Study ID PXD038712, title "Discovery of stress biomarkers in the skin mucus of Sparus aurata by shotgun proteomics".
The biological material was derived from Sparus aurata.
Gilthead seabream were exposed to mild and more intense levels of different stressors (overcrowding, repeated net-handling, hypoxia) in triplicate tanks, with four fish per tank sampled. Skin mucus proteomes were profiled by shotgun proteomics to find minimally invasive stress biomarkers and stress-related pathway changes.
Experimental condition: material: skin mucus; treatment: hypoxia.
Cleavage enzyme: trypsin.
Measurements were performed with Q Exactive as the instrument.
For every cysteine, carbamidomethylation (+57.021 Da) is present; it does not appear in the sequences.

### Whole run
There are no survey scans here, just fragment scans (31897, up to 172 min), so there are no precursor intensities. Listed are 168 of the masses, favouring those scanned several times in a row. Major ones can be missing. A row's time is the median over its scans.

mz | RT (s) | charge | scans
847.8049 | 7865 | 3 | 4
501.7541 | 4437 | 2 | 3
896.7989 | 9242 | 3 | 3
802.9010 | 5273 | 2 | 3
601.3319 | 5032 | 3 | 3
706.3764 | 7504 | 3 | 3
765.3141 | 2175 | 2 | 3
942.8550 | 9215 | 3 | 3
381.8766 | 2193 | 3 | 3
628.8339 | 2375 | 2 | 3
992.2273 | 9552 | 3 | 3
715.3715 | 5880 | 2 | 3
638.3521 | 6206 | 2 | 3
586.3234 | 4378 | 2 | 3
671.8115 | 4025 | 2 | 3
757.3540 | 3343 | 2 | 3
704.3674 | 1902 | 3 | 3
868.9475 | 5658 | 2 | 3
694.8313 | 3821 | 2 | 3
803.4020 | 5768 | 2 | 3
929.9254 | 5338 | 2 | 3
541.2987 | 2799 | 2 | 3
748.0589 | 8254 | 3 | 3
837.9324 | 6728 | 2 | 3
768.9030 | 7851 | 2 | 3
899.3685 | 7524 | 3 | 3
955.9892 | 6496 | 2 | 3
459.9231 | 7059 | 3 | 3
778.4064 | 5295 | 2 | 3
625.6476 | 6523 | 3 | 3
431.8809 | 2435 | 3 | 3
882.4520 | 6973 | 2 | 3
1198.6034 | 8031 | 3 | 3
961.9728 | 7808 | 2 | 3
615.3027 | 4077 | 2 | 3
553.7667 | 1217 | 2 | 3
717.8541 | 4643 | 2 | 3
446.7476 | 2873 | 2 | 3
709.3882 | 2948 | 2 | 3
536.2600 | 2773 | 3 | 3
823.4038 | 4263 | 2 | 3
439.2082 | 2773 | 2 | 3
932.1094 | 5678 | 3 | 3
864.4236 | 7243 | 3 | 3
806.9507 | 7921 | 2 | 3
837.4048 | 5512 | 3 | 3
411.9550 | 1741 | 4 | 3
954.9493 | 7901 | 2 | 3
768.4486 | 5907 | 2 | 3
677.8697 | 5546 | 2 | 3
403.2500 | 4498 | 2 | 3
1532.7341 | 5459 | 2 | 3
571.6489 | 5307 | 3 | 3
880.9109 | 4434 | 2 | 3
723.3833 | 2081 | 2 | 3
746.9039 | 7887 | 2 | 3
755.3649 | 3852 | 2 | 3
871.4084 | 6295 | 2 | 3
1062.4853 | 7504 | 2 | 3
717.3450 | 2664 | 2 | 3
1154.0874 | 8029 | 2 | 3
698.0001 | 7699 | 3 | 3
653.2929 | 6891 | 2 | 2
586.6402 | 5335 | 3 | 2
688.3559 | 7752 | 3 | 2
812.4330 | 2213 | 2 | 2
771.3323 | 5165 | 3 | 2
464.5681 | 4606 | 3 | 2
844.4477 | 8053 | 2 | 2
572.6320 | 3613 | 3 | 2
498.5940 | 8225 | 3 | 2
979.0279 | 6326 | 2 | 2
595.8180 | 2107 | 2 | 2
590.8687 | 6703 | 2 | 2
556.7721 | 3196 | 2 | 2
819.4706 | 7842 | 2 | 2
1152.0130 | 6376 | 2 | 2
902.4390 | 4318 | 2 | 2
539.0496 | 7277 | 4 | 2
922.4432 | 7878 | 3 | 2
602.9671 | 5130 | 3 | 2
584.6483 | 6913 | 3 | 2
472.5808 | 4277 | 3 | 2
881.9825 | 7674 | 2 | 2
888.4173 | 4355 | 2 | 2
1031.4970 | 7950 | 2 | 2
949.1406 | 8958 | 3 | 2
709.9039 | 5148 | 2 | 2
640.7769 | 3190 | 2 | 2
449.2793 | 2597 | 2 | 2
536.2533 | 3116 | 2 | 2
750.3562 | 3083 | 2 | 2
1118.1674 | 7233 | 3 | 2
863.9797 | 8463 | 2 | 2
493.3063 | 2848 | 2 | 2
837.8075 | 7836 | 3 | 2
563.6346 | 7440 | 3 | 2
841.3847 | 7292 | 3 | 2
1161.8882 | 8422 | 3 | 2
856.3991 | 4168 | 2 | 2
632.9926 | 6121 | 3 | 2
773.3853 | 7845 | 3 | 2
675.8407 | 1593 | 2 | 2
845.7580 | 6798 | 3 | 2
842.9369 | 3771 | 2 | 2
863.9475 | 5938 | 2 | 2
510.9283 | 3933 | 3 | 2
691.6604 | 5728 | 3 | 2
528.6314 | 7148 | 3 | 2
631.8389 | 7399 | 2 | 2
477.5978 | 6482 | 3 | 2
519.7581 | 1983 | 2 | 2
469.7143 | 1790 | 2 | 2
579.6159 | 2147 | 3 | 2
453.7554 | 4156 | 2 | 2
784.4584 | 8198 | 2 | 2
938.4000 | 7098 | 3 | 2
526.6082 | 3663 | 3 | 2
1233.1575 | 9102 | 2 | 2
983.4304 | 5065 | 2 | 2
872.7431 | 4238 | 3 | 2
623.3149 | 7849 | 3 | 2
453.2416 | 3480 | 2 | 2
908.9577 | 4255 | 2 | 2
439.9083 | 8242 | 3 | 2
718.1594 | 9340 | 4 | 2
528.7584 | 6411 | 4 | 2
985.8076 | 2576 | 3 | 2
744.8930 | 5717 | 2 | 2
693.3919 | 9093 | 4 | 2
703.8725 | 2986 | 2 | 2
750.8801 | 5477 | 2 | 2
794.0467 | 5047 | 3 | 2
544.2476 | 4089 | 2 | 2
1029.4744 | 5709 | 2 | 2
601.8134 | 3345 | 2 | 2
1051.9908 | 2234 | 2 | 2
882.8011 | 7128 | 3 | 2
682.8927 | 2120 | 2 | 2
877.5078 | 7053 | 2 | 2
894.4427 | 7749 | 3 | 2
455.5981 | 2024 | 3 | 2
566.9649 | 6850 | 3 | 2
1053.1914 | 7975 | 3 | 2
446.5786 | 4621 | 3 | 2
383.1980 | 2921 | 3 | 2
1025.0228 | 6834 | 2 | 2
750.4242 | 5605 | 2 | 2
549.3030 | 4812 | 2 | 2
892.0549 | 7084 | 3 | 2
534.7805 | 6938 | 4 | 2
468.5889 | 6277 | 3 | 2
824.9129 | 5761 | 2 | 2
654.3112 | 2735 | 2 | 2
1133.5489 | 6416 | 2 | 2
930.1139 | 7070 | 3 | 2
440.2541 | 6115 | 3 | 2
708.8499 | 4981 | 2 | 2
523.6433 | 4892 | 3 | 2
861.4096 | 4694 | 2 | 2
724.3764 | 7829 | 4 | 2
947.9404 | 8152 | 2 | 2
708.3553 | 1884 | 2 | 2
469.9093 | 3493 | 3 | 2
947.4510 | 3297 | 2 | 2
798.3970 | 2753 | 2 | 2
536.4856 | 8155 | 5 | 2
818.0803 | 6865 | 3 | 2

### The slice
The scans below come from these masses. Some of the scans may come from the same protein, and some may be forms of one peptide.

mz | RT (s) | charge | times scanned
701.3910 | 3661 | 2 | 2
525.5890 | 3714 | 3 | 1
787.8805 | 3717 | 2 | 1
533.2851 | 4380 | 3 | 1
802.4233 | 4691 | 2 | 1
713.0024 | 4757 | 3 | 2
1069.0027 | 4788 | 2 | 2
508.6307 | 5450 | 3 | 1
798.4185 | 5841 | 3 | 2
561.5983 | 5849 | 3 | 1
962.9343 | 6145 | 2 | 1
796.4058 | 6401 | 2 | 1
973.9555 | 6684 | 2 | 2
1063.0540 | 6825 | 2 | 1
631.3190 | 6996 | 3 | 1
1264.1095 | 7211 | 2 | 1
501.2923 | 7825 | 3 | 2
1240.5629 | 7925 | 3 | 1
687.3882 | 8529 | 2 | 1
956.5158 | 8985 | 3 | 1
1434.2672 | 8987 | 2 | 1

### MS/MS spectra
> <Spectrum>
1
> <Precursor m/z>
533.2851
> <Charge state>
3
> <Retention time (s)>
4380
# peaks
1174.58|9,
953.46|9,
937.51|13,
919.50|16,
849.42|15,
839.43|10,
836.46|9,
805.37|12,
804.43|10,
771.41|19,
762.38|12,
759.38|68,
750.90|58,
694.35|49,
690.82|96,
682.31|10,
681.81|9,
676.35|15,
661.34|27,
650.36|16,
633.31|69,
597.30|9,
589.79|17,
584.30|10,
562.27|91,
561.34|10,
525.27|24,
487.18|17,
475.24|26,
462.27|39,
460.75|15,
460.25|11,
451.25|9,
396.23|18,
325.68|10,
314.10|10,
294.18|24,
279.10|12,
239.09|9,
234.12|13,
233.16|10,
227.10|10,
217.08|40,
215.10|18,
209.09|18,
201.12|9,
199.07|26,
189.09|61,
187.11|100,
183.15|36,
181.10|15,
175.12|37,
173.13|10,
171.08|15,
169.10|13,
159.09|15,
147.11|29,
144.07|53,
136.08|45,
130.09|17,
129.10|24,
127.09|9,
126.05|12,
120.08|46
Candidate sequences:
* PLGRPEVSTVSGGWR	99%
Source protein: Eukaryotic translation initiation factor 3 subunit A (EIF3A, A0A671XTV4)
Fragment ions: 159.09 immonium W | 175.12 y(1) | 183.15 a(2) | 325.68 b(6)^2 | 460.25 b(9)-H2O^2 | 475.24 y(4) | 562.27 y(5) | 650.36 b(6) | 661.34 y(6) | 694.35 y(13)^2 | 750.90 y(14)^2 | 762.38 y(7) | 836.46 b(8) | 849.42 y(8) | 919.50 b(9)-H2O | 937.51 b(9) | 1174.58 y(11)

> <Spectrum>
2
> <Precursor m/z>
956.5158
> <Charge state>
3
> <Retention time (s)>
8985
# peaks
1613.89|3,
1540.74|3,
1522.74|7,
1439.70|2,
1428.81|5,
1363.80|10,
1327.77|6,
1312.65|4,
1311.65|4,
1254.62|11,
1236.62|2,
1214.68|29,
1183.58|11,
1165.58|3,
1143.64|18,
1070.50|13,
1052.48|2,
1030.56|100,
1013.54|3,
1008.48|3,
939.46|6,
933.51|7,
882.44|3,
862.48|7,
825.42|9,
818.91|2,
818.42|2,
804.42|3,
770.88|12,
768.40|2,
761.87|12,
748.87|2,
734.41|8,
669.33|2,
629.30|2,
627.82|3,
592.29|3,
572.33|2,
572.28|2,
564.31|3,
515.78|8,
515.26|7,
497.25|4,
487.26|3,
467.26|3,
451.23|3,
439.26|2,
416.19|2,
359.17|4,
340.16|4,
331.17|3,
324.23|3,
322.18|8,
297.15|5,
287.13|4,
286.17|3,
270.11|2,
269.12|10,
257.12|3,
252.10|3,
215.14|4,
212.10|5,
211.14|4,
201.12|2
Candidate sequences:
* GPGFGVGGPVGGMLAGQTIALPAQGLIEFR	98%
Source protein: Purine rich element binding protein B (PURB, A0A671TQU0)
Fragment ions: 211.14 internal LP | 212.10 b(3) | 215.14 internal TI | 257.12 internal AGQ | 269.12 internal GQT-H2O | 286.17 internal TIA | 287.13 internal GQT | 297.15 internal PAQ | 322.18 y(2) | 331.17 a(4) | 359.17 b(4) | 416.19 b(5) | 451.23 y(3) | 467.26 y(8)^2 | 487.26 a(6) | 497.25 b(6)-H2O | 515.26 b(6) | 515.78 y(9)^2 | 564.31 y(4) | 572.28 b(7) | 572.33 y(10)^2 | 629.30 b(8) | 734.41 y(6) | 825.42 b(10) | 862.48 y(7) | 882.44 b(11) | 933.51 y(8) | 939.46 b(12) | 1013.54 y(9)-NH3 | 1030.56 y(9) | 1052.48 b(13)-H2O | 1070.50 b(13) | 1143.64 y(10) | 1165.58 b(14)-H2O | 1183.58 b(14) | 1214.68 y(11) | 1236.62 b(15)-H2O | 1254.62 b(15) | 1311.65 b(16) | 1312.65 b(16) M+1 | 1327.77 y(12) | 1428.81 y(13) | 1439.70 b(17) | 1522.74 b(18)-H2O | 1540.74 b(18) | 1613.89 y(15)

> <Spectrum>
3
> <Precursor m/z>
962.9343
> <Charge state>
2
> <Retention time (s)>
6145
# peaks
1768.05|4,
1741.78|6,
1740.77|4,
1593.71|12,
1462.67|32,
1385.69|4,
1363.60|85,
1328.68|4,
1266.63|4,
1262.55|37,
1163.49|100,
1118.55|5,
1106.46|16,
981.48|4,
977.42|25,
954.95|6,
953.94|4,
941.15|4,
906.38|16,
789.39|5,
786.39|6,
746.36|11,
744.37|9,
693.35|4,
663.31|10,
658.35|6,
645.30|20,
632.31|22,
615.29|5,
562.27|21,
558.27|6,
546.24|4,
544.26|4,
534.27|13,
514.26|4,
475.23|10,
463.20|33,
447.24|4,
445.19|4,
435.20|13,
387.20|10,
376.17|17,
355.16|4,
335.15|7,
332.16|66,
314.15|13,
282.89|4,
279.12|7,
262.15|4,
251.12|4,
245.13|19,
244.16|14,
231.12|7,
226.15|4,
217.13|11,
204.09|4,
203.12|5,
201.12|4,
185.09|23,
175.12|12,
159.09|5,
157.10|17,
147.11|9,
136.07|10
Candidate sequences:
* SPFMVTVGEACNPSLCR	90%
Source protein: Filamin A (flna, A0A671TL89)
Fragment ions: 157.10 a(2) | 175.12 y(1) | 185.09 b(2) | 201.12 internal VT | 203.12 internal MV-CO | 217.13 internal PF-CO | 231.12 internal MV | 245.13 internal PF | 251.12 internal FM-CO | 279.12 internal FM | 314.15 b(3)-H2O | 332.16 b(3) | 335.15 y(2) | 376.17 internal PFM | 435.20 a(4) | 445.19 b(4)-H2O | 463.20 b(4) | 475.23 internal PFMV | 534.27 a(5) | 544.26 b(5)-H2O | 562.27 b(5) | 615.29 y(5)-NH3 | 632.31 y(5) | 645.30 b(6)-H2O | 663.31 b(6) | 744.37 b(7)-H2O | 746.36 y(6) | 906.38 y(7) | 977.42 y(8) | 1106.46 y(9) | 1163.49 y(10) | 1262.55 y(11) | 1363.60 y(12) | 1462.67 y(13) | 1593.71 y(14) | 1740.77 y(15) | 1741.78 y(15) M+1

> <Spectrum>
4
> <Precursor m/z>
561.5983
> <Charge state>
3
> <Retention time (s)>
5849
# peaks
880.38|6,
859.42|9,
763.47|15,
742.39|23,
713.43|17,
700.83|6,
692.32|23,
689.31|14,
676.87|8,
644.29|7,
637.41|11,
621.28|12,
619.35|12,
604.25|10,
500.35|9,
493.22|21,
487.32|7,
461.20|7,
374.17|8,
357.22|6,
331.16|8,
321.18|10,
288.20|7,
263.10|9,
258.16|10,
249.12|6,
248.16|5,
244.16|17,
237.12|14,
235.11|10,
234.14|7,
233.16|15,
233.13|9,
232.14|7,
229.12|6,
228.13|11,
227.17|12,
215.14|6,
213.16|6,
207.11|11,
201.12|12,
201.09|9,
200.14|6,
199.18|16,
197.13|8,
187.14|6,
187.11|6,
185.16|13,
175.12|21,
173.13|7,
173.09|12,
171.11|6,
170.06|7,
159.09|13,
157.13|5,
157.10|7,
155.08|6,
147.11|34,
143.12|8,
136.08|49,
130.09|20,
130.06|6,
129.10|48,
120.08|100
Candidate sequences:
* SPFEVEIGMAQGDSSK selected as M+1	99%
Source protein: Filamin A (flna, A0A671TL89)
Fragment ions: 120.08 immonium F | 129.10 y(1)-H2O | 130.09 y(1)-NH3 | 147.11 y(1) | 157.10 a(2) | 234.14 y(2) | 321.18 y(3) | 374.17 internal PFE | 461.20 b(4) | 493.22 y(5) | 604.25 y(6)-NH3 | 621.28 y(6) | 689.31 b(6) | 692.32 y(7) | 859.42 b(8) | 880.38 y(9)

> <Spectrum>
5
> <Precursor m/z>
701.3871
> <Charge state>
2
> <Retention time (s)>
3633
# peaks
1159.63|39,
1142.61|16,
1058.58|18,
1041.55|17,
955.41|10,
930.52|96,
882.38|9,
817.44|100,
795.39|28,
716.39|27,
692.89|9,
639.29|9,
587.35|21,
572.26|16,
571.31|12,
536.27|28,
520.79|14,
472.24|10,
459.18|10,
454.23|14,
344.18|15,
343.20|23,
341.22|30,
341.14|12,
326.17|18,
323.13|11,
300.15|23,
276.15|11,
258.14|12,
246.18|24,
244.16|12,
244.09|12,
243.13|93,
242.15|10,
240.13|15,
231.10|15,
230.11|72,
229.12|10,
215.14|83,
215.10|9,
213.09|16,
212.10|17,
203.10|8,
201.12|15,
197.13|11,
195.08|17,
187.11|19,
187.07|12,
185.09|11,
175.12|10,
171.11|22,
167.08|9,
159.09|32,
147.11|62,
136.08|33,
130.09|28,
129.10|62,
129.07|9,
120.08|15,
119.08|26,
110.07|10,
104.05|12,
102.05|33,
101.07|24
Candidate sequences:
* LETQLTENNIVK	90%
Source protein: Prefoldin subunit 6 (PFDN6, A0A671WJ76)
Fragment ions: 101.07 immonium Q | 102.05 immonium E | 129.10 y(1)-H2O | 130.09 y(1)-NH3 | 147.11 y(1) | 203.10 internal ET-CO | 212.10 internal TQ-H2O | 213.09 internal ET-H2O | 215.14 a(2) | 230.11 internal TQ | 231.10 internal ET | 242.15 internal QL | 243.13 b(2) | 244.09 internal EN | 246.18 y(2) | 326.17 b(3)-H2O | 343.20 internal TQL | 344.18 b(3) | 454.23 b(4)-H2O | 459.18 internal TENN | 472.24 b(4) | 520.79 y(9)-H2O^2 | 571.31 y(10)-H2O^2 | 587.35 y(5) | 716.39 y(6) | 817.44 y(7) | 930.52 y(8) | 1041.55 y(9)-NH3 | 1058.58 y(9) | 1159.63 y(10)

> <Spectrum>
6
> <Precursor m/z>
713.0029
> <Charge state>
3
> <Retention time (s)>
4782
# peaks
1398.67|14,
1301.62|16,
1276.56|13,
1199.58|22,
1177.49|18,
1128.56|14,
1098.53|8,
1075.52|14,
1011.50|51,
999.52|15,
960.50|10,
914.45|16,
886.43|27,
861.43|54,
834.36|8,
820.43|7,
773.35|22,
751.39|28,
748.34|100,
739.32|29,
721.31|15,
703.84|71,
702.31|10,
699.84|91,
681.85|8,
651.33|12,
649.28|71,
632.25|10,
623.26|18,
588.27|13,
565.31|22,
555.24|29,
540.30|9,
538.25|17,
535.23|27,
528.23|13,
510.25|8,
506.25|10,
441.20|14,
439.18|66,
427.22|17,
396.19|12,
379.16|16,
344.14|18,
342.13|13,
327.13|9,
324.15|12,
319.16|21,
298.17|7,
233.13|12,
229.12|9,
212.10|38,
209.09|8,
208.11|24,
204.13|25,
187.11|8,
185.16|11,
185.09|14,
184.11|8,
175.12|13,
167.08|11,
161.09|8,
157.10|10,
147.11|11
Candidate sequences:
* IDDPNPSPPEDVIVNSEDGK	99%
Source protein: Nascent polypeptide associated complex subunit alpha (ptges3b, A0A671VWV0)
Fragment ions: 147.11 y(1) | 157.10 internal PS-CO | 167.08 internal PS-H2O | 184.11 internal PN-CO | 185.09 internal PS | 187.11 y(2)-NH3 | 204.13 y(2) | 212.10 internal PN | 229.12 b(2) | 319.16 y(3) | 324.15 internal PPE | 327.13 internal DPN | 342.13 internal PED | 344.14 b(3) | 396.19 internal PNPS | 439.18 internal PPED | 441.20 b(4) | 535.23 y(5) | 538.25 internal PPEDV | 555.24 b(5) | 623.26 internal PSPPED | 632.25 y(6)-NH3 | 649.28 y(6) | 699.84 y(13)^2 | 721.31 b(7)-H2O | 739.32 b(7) | 748.34 y(7) | 861.43 y(8) | 960.50 y(9) | 1075.52 y(10) | 1177.49 b(11) | 1276.56 b(12) | 1301.62 y(12) | 1398.67 y(13)

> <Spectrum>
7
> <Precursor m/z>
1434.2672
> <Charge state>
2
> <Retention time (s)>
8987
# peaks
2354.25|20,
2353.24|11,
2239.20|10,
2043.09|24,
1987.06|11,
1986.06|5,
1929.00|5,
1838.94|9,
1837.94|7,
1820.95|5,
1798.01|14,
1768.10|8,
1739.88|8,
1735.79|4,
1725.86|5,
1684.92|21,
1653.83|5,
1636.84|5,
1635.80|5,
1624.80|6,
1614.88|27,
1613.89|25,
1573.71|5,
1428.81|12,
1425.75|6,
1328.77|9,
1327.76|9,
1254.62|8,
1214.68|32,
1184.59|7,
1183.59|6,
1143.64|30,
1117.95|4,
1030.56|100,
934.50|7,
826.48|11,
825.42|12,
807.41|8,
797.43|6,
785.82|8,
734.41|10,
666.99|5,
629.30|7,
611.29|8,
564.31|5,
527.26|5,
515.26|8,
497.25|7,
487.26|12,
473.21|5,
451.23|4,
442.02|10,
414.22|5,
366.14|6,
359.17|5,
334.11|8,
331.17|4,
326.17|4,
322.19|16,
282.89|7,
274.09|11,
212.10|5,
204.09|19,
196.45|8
The same neutral mass as scan 2, in a different charge state and at about the same time. The peaks in common include that scan's y(4), y(6), y(9), y(10), y(11), y(12), y(13) and y(15).
Candidate sequences:
* GPGFGVGGPVGGMLAGQTIALPAQGLIEFR	99%
Source protein: Purine rich element binding protein B (PURB, A0A671TQU0)
Fragment ions: 212.10 b(3) | 322.19 y(2) | 331.17 a(4) | 359.17 b(4) | 451.23 y(3) | 487.26 a(6) | 497.25 b(6)-H2O | 515.26 b(6) | 564.31 y(4) | 611.29 b(8)-H2O | 629.30 b(8) | 734.41 y(6) | 797.43 a(10) | 807.41 b(10)-H2O | 825.42 b(10) | 1030.56 y(9) | 1143.64 y(10) | 1183.59 b(14) | 1184.59 b(14) M+1 | 1214.68 y(11) | 1254.62 b(15) | 1327.76 y(12) | 1328.77 y(12) M+1 | 1425.75 prec-NH3^2 | 1428.81 y(13) | 1613.89 y(15) | 1614.88 y(15) M+1 | 1653.83 b(19) | 1684.92 y(16) | 1798.01 y(17) | 1837.94 b(21) | 1838.94 b(21) M+1 | 1986.06 y(19) | 1987.06 y(19) M+1 | 2043.09 y(20) | 2239.20 y(22) | 2353.24 y(24) | 2354.25 y(24) M+1

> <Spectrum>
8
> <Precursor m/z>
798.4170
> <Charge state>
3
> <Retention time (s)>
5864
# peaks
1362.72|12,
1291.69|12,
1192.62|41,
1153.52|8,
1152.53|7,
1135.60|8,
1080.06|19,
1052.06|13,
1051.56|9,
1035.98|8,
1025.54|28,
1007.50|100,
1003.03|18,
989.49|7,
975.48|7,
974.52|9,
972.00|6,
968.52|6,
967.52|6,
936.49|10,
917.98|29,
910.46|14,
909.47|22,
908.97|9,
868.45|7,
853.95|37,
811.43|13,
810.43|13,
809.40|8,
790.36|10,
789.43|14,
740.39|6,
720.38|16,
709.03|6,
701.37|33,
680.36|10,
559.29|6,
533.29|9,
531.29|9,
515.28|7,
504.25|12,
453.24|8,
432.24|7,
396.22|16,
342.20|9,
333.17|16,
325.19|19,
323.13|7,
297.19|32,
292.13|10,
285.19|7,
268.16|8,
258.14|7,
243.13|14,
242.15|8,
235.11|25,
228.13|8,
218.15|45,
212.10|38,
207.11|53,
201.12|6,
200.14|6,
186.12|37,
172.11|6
Candidate sequences:
* AYGPGLQSSGLAVGKPTEFTVDAK	99%
Source protein: Filamin A (flna, A0A671TL89)
Fragment ions: 186.12 internal GK | 200.14 y(2)-H2O | 201.12 y(2)-NH3 | 207.11 a(2) | 212.10 internal GPG | 218.15 y(2) | 228.13 internal AVG | 235.11 b(2) | 242.15 internal LQ | 258.14 y(5)-H2O^2 | 268.16 internal PGL | 285.19 internal VGK | 292.13 b(3) | 325.19 internal GPGL | 333.17 y(3) | 396.22 internal PGLQ | 432.24 y(4) | 504.25 y(9)^2 | 515.28 y(5)-H2O | 531.29 a(6) | 533.29 y(5) | 559.29 b(6) | 680.36 y(6) | 701.37 y(21)^3 | 720.38 y(22)^3 | 809.40 y(7) | 810.43 y(16)^2 | 853.95 y(17)^2 | 908.97 y(18)-H2O^2 | 909.47 y(18)-NH3^2 | 917.98 y(18)^2 | 974.52 y(19)^2 | 989.49 y(9)-H2O | 1003.03 y(20)^2 | 1007.50 y(9) | 1051.56 y(21)^2 | 1052.06 y(21)^2 M+1 | 1080.06 y(22)^2 | 1135.60 y(10) | 1192.62 y(11) | 1291.69 y(12) | 1362.72 y(13)

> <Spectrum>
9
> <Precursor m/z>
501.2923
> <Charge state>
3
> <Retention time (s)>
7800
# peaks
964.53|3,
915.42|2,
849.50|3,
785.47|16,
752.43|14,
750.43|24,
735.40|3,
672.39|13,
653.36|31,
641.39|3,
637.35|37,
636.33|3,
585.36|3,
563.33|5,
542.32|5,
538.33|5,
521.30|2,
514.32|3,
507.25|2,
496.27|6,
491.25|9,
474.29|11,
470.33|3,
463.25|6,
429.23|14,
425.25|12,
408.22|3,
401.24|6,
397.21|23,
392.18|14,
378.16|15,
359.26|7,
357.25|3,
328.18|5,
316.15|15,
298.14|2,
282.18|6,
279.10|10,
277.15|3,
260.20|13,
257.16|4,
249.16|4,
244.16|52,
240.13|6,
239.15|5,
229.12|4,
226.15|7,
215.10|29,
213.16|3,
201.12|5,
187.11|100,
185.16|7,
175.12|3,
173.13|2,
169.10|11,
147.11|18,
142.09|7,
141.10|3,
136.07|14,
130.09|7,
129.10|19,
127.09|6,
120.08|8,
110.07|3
Candidate sequences:
* KQPALDVLYDVIK	99%
Source protein: Eukaryotic translation initiation factor 3 subunit A (EIF3A, A0A671XTV4)
Fragment ions: 120.08 b(2)-H2O^2 | 129.10 y(1)-H2O | 130.09 y(1)-NH3 | 136.07 immonium Y | 147.11 y(1) | 169.10 b(3)-NH3^2 | 239.15 b(2)-H2O | 240.13 b(2)-NH3 | 257.16 b(2) | 260.20 y(2) | 282.18 internal PAL | 359.26 y(3) | 378.16 internal YDV | 392.18 internal LYD | 397.21 internal PALD | 408.22 b(4)-NH3 | 425.25 b(4) | 474.29 y(4) | 491.25 internal DVLY | 496.27 internal PALDV | 521.30 b(5)-NH3 | 538.33 b(5) | 636.33 b(6)-NH3 | 637.35 y(5) | 653.36 b(6) | 735.40 b(7)-NH3 | 750.43 y(6) | 752.43 b(7) | 849.50 y(7) | 964.53 y(8)
Further peaks fit a co-eluting peptide: DVLSDLIPK [z=2] - 215.10 b(2) | 244.16 y(2) | 328.18 b(3) | 357.25 y(3) | 470.33 y(4) | 585.36 y(5) | 672.39 y(6) | 785.47 y(7)

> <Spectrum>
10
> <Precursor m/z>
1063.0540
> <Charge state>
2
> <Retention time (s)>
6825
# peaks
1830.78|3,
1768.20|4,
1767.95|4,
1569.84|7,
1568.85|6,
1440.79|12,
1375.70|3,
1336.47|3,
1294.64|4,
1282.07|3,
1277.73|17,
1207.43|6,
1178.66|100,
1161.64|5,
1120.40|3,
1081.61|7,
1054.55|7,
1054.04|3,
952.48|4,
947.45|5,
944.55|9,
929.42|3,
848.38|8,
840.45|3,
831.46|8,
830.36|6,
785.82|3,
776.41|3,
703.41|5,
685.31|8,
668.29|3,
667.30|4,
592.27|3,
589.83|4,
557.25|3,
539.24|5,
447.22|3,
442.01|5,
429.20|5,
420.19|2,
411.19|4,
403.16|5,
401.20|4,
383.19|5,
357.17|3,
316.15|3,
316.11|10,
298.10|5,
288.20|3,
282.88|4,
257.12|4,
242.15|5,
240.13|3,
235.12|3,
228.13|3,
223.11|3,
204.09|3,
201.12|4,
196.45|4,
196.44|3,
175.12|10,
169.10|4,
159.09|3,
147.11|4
Candidate sequences:
* EADLQQYVPHLQSNTILR	99%
Source protein: Eukaryotic translation initiation factor 3 subunit A (EIF3A, A0A671XTV4)
Fragment ions: 175.12 y(1) | 235.12 internal PH | 242.15 internal LQ | 257.12 internal QQ | 288.20 y(2) | 298.10 b(3)-H2O | 316.11 b(3) | 357.17 internal DLQ | 401.20 a(4) | 411.19 b(4)-H2O | 420.19 internal QQY | 429.20 b(4) | 539.24 b(5)-H2O | 557.25 b(5) | 589.83 y(10)^2 | 667.30 b(6)-H2O | 668.29 b(6)-NH3 | 685.31 b(6) | 703.41 y(6) | 776.41 y(13)-NH3^2 | 830.36 b(7)-H2O | 831.46 y(7) | 840.45 y(14)-NH3^2 | 848.38 b(7) | 929.42 b(8)-H2O | 944.55 y(8) | 947.45 b(8) | 1054.04 prec-H2O^2 | 1054.55 prec-NH3^2 | 1081.61 y(9) | 1161.64 y(10)-NH3 | 1178.66 y(10) | 1277.73 y(11) | 1294.64 b(11) | 1440.79 y(12) | 1568.85 y(13) | 1569.84 y(13) M+1

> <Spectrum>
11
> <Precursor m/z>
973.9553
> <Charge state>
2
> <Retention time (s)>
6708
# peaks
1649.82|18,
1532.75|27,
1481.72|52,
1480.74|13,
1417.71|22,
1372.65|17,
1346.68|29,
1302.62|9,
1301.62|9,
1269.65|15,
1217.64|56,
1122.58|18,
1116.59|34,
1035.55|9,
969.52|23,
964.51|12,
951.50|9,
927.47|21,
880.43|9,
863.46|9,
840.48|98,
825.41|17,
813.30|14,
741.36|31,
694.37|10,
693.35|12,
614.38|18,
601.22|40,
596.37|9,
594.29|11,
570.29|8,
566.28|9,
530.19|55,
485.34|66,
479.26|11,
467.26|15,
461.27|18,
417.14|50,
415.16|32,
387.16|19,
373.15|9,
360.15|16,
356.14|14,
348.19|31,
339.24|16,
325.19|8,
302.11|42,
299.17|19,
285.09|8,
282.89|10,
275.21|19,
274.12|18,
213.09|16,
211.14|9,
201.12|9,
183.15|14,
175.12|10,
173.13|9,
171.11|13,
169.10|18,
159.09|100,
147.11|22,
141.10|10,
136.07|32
Candidate sequences: not identified

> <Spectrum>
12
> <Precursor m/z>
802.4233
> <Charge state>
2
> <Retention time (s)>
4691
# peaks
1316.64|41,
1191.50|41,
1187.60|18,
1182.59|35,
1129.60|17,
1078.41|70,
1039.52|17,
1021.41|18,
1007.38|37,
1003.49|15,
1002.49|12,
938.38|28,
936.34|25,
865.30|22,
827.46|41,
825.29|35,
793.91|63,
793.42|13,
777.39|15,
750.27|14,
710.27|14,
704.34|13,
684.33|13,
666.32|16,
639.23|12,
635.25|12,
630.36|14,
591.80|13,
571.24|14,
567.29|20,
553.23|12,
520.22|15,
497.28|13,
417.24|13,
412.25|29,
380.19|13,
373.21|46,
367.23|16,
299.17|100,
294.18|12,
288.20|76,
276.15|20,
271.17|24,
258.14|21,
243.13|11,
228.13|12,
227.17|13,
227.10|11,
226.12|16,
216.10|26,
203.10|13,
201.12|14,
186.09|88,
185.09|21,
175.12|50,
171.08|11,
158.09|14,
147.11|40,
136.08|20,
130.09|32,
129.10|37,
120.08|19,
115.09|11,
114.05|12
Candidate sequences:
* NTELYRPALEELR	99%
Source protein: 26S proteasome non-ATPase regulatory subunit 2 (PSMD2, A0A671XJV0)
Fragment ions: 136.08 immonium Y | 158.09 y(1)-NH3 | 175.12 y(1) | 216.10 b(2) | 271.17 y(2)-NH3 | 288.20 y(2) | 380.19 b(6)-H2O^2 | 417.24 y(3) | 630.36 y(10)^2 | 777.39 b(6) | 793.42 prec-H2O^2 | 793.91 prec-NH3^2 | 827.46 y(7) | 1129.60 y(9)-NH3 | 1187.60 b(10) | 1316.64 b(11)

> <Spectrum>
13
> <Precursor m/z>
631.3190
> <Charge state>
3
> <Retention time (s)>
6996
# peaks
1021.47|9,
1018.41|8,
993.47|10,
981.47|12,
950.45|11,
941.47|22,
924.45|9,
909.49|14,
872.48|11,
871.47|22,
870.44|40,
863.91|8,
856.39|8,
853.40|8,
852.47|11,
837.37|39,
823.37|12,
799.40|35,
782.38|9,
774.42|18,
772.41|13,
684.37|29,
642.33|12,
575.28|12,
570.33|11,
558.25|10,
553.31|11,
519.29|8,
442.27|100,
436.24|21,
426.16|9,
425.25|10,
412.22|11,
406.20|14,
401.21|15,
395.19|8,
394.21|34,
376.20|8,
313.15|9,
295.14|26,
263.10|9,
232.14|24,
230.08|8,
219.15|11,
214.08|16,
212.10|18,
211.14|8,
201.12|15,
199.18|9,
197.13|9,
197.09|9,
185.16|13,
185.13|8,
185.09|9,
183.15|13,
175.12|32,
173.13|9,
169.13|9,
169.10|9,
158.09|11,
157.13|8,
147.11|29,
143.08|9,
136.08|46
Candidate sequences:
* NPTVYFDIAADNQPLGR selected as M+1	90%
Source protein: Peptidyl-prolyl cis-trans isomerase (PPIF, A0A671XFE4)
Fragment ions: 136.08 immonium Y | 143.08 internal AA | 157.13 internal IA-CO | 158.09 y(1)-NH3 | 173.13 internal TV-CO | 175.12 y(1) | 183.15 internal PL-CO | 185.13 internal IA | 201.12 internal TV | 211.14 internal PL | 212.10 b(2) | 230.08 internal DN | 232.14 y(2) | 263.10 internal FD | 295.14 b(3)-H2O | 313.15 b(3) | 394.21 b(4)-H2O | 395.19 b(4)-NH3 | 412.22 b(4) | 425.25 y(4)-NH3 | 426.16 internal YFD | 442.27 y(4) | 553.31 y(5)-NH3 | 558.25 b(5)-NH3 | 570.33 y(5) | 575.28 b(5) | 684.37 y(6) | 782.38 y(7)-NH3 | 799.40 y(7) | 837.37 b(7) | 853.40 y(8)-NH3 | 870.44 y(8) | 924.45 y(9)-NH3 | 941.47 y(9) | 950.45 b(8)

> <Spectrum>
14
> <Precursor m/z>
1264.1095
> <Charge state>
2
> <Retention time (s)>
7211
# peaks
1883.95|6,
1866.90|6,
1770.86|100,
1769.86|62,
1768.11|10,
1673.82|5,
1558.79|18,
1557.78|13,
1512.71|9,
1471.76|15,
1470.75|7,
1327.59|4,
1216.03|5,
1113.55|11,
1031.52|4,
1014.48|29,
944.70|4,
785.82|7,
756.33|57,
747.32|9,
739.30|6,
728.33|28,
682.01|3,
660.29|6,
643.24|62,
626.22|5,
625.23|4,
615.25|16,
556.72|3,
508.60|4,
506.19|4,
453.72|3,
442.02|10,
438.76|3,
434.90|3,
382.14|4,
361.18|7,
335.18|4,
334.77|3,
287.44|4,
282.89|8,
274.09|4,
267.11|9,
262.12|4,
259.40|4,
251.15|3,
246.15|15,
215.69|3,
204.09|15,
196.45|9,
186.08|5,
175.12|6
Candidate sequences:
* FNDEHIPDSPFIVPVASPSDDAR selected as M+2	99%
Source protein: Filamin A (flna, A0A671TL89)
Fragment ions: 175.12 y(1) | 246.15 y(2) | 251.15 internal HI | 262.12 b(2) | 267.11 internal EH | 361.18 y(3) | 382.14 internal DEH | 506.19 b(4) | 615.25 a(5) | 625.23 b(5)-H2O | 626.22 b(5)-NH3 | 643.24 b(5) | 660.29 y(6) | 728.33 a(6) | 739.30 b(6)-NH3 | 747.32 y(7) | 756.33 b(6) | 1014.48 y(10) | 1113.55 y(11) | 1470.75 y(14) | 1471.76 y(14) M+1 | 1557.78 y(15) | 1558.79 y(15) M+1 | 1769.86 y(17) | 1770.86 y(17) M+1

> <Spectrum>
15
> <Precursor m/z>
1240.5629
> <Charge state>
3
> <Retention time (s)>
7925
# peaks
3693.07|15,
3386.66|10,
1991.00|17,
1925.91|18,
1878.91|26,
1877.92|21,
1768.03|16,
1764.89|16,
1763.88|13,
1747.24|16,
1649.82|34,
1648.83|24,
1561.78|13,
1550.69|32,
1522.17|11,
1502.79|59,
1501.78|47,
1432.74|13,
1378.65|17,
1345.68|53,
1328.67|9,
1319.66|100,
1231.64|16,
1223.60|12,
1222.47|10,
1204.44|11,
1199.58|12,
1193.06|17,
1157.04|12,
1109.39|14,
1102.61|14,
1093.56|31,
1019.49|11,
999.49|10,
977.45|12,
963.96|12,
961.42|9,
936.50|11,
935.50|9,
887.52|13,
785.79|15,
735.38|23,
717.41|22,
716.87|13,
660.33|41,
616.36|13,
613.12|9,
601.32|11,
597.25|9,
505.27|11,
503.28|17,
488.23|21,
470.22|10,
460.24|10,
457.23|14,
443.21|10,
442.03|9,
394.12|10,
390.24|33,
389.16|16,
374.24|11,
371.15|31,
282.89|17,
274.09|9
Candidate sequences:
* LIDDYGGDDEELAGGMAAGGYSELPEGTSIMVDSKR selected as M+1	90%
Source protein: Purine rich element binding protein B (PURB, A0A671TQU0)
Fragment ions: 390.24 y(3) | 394.12 internal DDY | 443.21 internal EELA | 457.23 b(4) | 505.27 y(4) | 660.33 y(12)^2 | 716.87 y(13)^2 | 735.38 y(6) | 935.50 y(8) | 936.50 y(8) M+1 | 1093.56 y(10) | 1157.04 y(23)^2 | 1222.47 b(11) | 1319.66 y(12) | 1432.74 y(13) | 1561.78 y(14) | 1648.83 y(15) | 1925.91 y(18)

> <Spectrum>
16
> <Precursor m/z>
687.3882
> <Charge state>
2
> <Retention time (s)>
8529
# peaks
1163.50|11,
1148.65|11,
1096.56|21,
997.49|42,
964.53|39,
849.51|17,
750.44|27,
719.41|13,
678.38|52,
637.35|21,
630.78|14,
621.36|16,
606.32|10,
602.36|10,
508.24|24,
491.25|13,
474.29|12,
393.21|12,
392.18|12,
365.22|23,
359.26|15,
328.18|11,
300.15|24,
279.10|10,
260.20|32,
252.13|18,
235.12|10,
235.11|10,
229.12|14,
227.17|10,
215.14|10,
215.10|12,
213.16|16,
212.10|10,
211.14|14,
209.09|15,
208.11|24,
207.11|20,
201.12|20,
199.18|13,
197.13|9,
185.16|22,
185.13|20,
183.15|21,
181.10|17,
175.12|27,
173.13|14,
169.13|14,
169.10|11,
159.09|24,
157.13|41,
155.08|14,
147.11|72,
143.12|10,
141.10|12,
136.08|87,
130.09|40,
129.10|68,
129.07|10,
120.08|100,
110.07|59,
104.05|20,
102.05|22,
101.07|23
Compared with scan 9, this peptide measures about 128.09 Da lighter. Shared peaks include that scan's y(1), y(2), y(3), y(4), y(5), y(6), y(7) and y(8).
Candidate sequences:
* QPALDVLYDVIK	99%
Source protein: Eukaryotic translation initiation factor 3 subunit A (EIF3A, A0A671XTV4)
Fragment ions: 101.07 a(1) | 129.10 y(1)-H2O | 130.09 y(1)-NH3 | 136.08 immonium Y | 141.10 internal PA-CO | 147.11 y(1) | 157.13 internal AL-CO | 169.10 internal PA | 185.13 internal AL | 185.16 internal VL-CO | 201.12 internal LD-CO | 208.11 b(2)-H2O | 209.09 b(2)-NH3 | 213.16 internal VL | 215.10 internal DV | 229.12 internal LD | 260.20 y(2) | 279.10 internal YD | 300.15 internal ALD | 328.18 internal LDV | 359.26 y(3) | 392.18 internal LYD | 393.21 b(4)-NH3 | 474.29 y(4) | 491.25 internal DVLY | 508.24 b(5)-NH3 | 606.32 b(6)-H2O | 637.35 y(5) | 678.38 prec-H2O^2 | 719.41 b(7)-H2O | 750.44 y(6) | 849.51 y(7) | 964.53 y(8) | 997.49 b(9)-H2O | 1096.56 b(10)-H2O | 1148.65 y(10)

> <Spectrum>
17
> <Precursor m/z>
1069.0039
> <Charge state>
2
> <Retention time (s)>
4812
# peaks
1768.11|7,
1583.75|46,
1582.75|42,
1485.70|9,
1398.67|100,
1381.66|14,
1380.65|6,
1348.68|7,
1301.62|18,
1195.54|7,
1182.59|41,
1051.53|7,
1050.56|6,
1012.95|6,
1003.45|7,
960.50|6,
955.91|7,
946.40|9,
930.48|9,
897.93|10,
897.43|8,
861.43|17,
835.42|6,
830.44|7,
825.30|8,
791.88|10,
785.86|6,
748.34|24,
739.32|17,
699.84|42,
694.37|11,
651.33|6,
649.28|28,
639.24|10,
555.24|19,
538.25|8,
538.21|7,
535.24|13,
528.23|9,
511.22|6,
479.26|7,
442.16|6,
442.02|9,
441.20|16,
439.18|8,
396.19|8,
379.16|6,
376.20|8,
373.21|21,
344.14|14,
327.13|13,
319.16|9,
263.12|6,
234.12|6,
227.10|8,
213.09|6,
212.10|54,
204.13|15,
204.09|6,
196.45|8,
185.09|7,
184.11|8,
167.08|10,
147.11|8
The same neutral mass as scan 6, in a different charge state and at about the same time. Shared peaks include scan 6's y(5), y(6), y(7), y(8), y(9), y(12), y(13) and y(13)^2.
Candidate sequences:
* IDDPNPSPPEDVIVNSEDGK	99%
Source protein: Nascent polypeptide associated complex subunit alpha (ptges3b, A0A671VWV0)
Fragment ions: 147.11 y(1) | 167.08 internal PS-H2O | 184.11 internal PN-CO | 185.09 internal PS | 204.13 y(2) | 212.10 internal PN | 213.09 internal DP | 227.10 internal PE | 319.16 y(3) | 327.13 internal DPN | 344.14 b(3) | 396.19 internal PNPS | 439.18 internal PPED | 441.20 b(4) | 442.16 internal DDPN | 535.24 y(5) | 538.21 b(5)-NH3 | 538.25 internal PPEDV | 555.24 b(5) | 649.28 y(6) | 651.33 internal PPEDVI | 699.84 y(13)^2 | 739.32 b(7) | 748.34 y(7) | 791.88 y(15)^2 | 861.43 y(8) | 897.43 y(17)^2 | 897.93 y(17)^2 M+1 | 960.50 y(9) | 1003.45 y(19)-H2O^2 | 1301.62 y(12) | 1380.65 y(13)-H2O | 1398.67 y(13) | 1485.70 y(14) | 1582.75 y(15) | 1583.75 y(15) M+1

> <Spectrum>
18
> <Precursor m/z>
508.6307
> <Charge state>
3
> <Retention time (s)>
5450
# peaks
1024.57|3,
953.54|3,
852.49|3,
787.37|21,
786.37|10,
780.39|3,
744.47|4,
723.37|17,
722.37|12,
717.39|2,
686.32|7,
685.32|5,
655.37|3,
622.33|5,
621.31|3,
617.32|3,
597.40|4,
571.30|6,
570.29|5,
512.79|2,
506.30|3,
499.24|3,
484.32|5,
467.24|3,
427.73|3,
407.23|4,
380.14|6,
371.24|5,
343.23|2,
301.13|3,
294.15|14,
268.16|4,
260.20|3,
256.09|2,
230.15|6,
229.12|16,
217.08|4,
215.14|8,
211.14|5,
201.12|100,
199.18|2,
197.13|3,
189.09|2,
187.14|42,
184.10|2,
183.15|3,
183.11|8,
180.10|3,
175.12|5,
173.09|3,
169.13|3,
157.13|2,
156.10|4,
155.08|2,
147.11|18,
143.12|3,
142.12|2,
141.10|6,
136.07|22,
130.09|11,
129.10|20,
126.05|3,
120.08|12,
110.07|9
Candidate sequences:
* TIATIATHDVQLLK	99%
Source protein: Leucine rich repeat containing 47 (LRRC47, A0A671U3E4)
Fragment ions: 110.07 immonium H | 129.10 y(1)-H2O | 130.09 y(1)-NH3 | 147.11 y(1) | 187.14 y(3)^2 | 197.13 b(2)-H2O | 215.14 b(2) | 260.20 y(2) | 268.16 b(3)-H2O | 512.79 y(9)^2 | 655.37 y(12)^2 | 852.49 y(7) | 953.54 y(8) | 1024.57 y(9)

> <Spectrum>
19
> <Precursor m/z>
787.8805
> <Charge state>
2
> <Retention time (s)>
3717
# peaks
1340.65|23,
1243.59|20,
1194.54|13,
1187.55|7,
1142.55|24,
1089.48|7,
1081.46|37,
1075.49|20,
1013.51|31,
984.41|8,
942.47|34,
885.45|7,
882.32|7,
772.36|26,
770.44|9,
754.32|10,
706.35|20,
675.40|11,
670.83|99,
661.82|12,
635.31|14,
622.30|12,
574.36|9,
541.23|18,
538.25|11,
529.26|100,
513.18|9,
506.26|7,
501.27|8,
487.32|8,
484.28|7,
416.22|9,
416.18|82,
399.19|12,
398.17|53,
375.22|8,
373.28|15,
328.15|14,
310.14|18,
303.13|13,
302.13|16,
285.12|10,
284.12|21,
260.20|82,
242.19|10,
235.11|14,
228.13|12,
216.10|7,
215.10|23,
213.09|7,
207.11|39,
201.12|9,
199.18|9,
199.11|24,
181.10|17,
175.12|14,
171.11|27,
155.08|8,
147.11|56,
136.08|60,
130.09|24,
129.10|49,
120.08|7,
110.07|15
Candidate sequences:
* YAPTEAGLHEMDIK	99%
Source protein: Filamin A (flna, A0A671TL89)
Fragment ions: 110.07 immonium H | 129.10 y(1)-H2O | 130.09 y(1)-NH3 | 136.08 immonium Y | 147.11 y(1) | 171.11 internal GL | 181.10 internal PT-H2O | 199.11 internal PT | 207.11 a(2) | 235.11 b(2) | 242.19 y(2)-H2O | 260.20 y(2) | 284.12 internal TEA-H2O | 302.13 internal TEA | 310.14 internal PTE-H2O | 328.15 internal PTE | 375.22 y(3) | 399.19 internal APTE | 506.26 y(4) | 513.18 internal HEMD | 622.30 y(11)^2 | 635.31 y(5) | 661.82 y(12)-H2O^2 | 670.83 y(12)^2 | 706.35 y(13)^2 | 772.36 y(6) | 885.45 y(7) | 942.47 y(8) | 1013.51 y(9) | 1142.55 y(10) | 1243.59 y(11) | 1340.65 y(12)

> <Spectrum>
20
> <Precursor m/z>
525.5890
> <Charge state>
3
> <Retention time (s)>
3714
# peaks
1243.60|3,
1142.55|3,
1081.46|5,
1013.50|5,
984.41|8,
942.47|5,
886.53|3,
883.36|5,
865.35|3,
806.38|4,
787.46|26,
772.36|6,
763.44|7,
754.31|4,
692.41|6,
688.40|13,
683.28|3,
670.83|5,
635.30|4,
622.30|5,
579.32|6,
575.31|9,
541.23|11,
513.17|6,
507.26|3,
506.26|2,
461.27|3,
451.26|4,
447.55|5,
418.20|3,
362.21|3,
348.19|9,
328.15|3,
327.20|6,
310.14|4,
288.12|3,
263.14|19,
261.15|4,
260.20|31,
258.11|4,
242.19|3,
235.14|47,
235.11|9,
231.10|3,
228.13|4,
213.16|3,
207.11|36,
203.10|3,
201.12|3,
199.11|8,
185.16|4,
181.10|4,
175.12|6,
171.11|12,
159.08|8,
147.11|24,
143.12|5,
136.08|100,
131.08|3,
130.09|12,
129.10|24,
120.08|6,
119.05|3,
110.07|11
Same neutral mass as scan 19, in a different charge state and at about the same time. Recurring here: scan 19's y(5), y(6), y(8), y(9), y(10), y(11), y(11)^2 and y(12)^2.
Candidate sequences:
* YAPTEAGLHEMDIK	99%
Source protein: Filamin A (flna, A0A671TL89)
Fragment ions: 110.07 immonium H | 129.10 y(1)-H2O | 130.09 y(1)-NH3 | 136.08 immonium Y | 143.12 internal GL-CO | 147.11 y(1) | 171.11 internal GL | 181.10 internal PT-H2O | 199.11 internal PT | 203.10 internal TE-CO | 207.11 a(2) | 231.10 internal TE | 235.11 b(2) | 242.19 y(2)-H2O | 258.11 internal EAG | 260.20 y(2) | 310.14 internal PTE-H2O | 328.15 internal PTE | 447.55 y(12)^3 | 506.26 y(4) | 507.26 y(9)^2 | 513.17 internal HEMD | 622.30 y(11)^2 | 635.30 y(5) | 670.83 y(12)^2 | 772.36 y(6) | 942.47 y(8) | 1013.50 y(9) | 1142.55 y(10) | 1243.60 y(11)

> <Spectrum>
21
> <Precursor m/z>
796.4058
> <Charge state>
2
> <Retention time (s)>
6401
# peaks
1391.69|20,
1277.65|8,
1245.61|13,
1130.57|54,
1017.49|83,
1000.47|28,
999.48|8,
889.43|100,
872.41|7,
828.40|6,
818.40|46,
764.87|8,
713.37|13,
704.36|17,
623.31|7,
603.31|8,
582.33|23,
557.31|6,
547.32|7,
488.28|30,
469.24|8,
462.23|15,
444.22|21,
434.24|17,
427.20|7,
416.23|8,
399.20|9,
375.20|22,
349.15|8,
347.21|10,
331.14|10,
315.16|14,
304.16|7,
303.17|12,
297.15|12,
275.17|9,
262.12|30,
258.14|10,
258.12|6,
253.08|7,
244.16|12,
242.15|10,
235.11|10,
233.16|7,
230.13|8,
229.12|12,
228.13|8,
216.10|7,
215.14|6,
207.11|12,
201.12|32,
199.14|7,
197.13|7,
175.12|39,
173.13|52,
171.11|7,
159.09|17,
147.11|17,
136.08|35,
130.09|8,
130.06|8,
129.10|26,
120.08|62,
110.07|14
Candidate sequences:
* SLGGFLQANTDLAER	99%
Source protein: Uncharacterized protein (c21hxorf38, A0A671WWD9)
Fragment ions: 120.08 immonium F | 171.11 internal LG | 173.13 a(2) | 175.12 y(1) | 201.12 b(2) | 216.10 internal NT | 228.13 internal LGG | 229.12 internal DL | 242.15 internal LQ | 258.14 b(3) | 262.12 internal GGF | 297.15 b(4)-H2O | 304.16 y(2) | 315.16 b(4) | 375.20 y(3) | 434.24 a(5) | 444.22 b(5)-H2O | 462.23 b(5) | 488.28 y(4) | 557.31 b(6)-H2O | 603.31 y(5) | 704.36 y(6) | 818.40 y(7) | 872.41 y(8)-NH3 | 889.43 y(8) | 999.48 y(9)-H2O | 1000.47 y(9)-NH3 | 1017.49 y(9) | 1130.57 y(10) | 1277.65 y(11) | 1391.69 y(13)

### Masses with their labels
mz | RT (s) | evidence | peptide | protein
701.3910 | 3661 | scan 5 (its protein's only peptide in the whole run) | LETQLTENNIVK | PFDN6 (rests on one peptide)
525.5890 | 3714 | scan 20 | YAPTEAGLHEMDIK | flna
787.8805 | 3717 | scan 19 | YAPTEAGLHEMDIK | flna
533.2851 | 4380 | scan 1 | PLGRPEVSTVSGGWR | EIF3A
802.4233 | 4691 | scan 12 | NTELYRPALEELR | PSMD2
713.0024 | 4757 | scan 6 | IDDPNPSPPEDVIVNSEDGK | ptges3b
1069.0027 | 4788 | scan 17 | IDDPNPSPPEDVIVNSEDGK | ptges3b
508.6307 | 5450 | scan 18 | TIATIATHDVQLLK | LRRC47
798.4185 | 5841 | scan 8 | AYGPGLQSSGLAVGKPTEFTVDAK | flna
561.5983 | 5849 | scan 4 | SPFEVEIGMAQGDSSK selected as M+1 | flna
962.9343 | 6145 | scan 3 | SPFMVTVGEACNPSLCR | flna
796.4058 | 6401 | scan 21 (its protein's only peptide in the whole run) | SLGGFLQANTDLAER | c21hxorf38 (rests on one peptide)
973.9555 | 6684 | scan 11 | not assigned | -
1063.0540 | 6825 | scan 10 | EADLQQYVPHLQSNTILR | EIF3A
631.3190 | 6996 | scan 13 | NPTVYFDIAADNQPLGR selected as M+1 | PPIF
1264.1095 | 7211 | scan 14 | FNDEHIPDSPFIVPVASPSDDAR selected as M+2 | flna
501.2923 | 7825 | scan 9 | KQPALDVLYDVIK | EIF3A
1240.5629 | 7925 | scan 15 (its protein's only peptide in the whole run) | LIDDYGGDDEELAGGMAAGGYSELPEGTSIMVDSKR selected as M+1 | PURB (rests on one peptide)
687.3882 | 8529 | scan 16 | QPALDVLYDVIK | EIF3A
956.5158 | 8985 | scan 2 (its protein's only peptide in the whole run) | GPGFGVGGPVGGMLAGQTIALPAQGLIEFR | PURB (rests on one peptide)
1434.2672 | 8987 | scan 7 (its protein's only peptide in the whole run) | GPGFGVGGPVGGMLAGQTIALPAQGLIEFR | PURB (rests on one peptide)

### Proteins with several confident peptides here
- Scans 1, 9, 10 and 16: 4 peptides of Eukaryotic translation initiation factor 3 subunit A (EIF3A, A0A671XTV4). These scans cover residues 24-36, 421-438 and 1063-1077 of its 1231 residues.
- Scans 2, 7 and 15: 2 peptides of Purine rich element binding protein B (PURB, A0A671TQU0). These scans cover residues 159-188 and 194-229 of its 303 residues.
- Scans 3, 4, 8, 14, 19 and 20: 5 peptides of Filamin A (flna, A0A671TL89). These scans cover residues 368-383, 468-484, 679-702, 1749-1762 and 2228-2250 of its 2561 residues.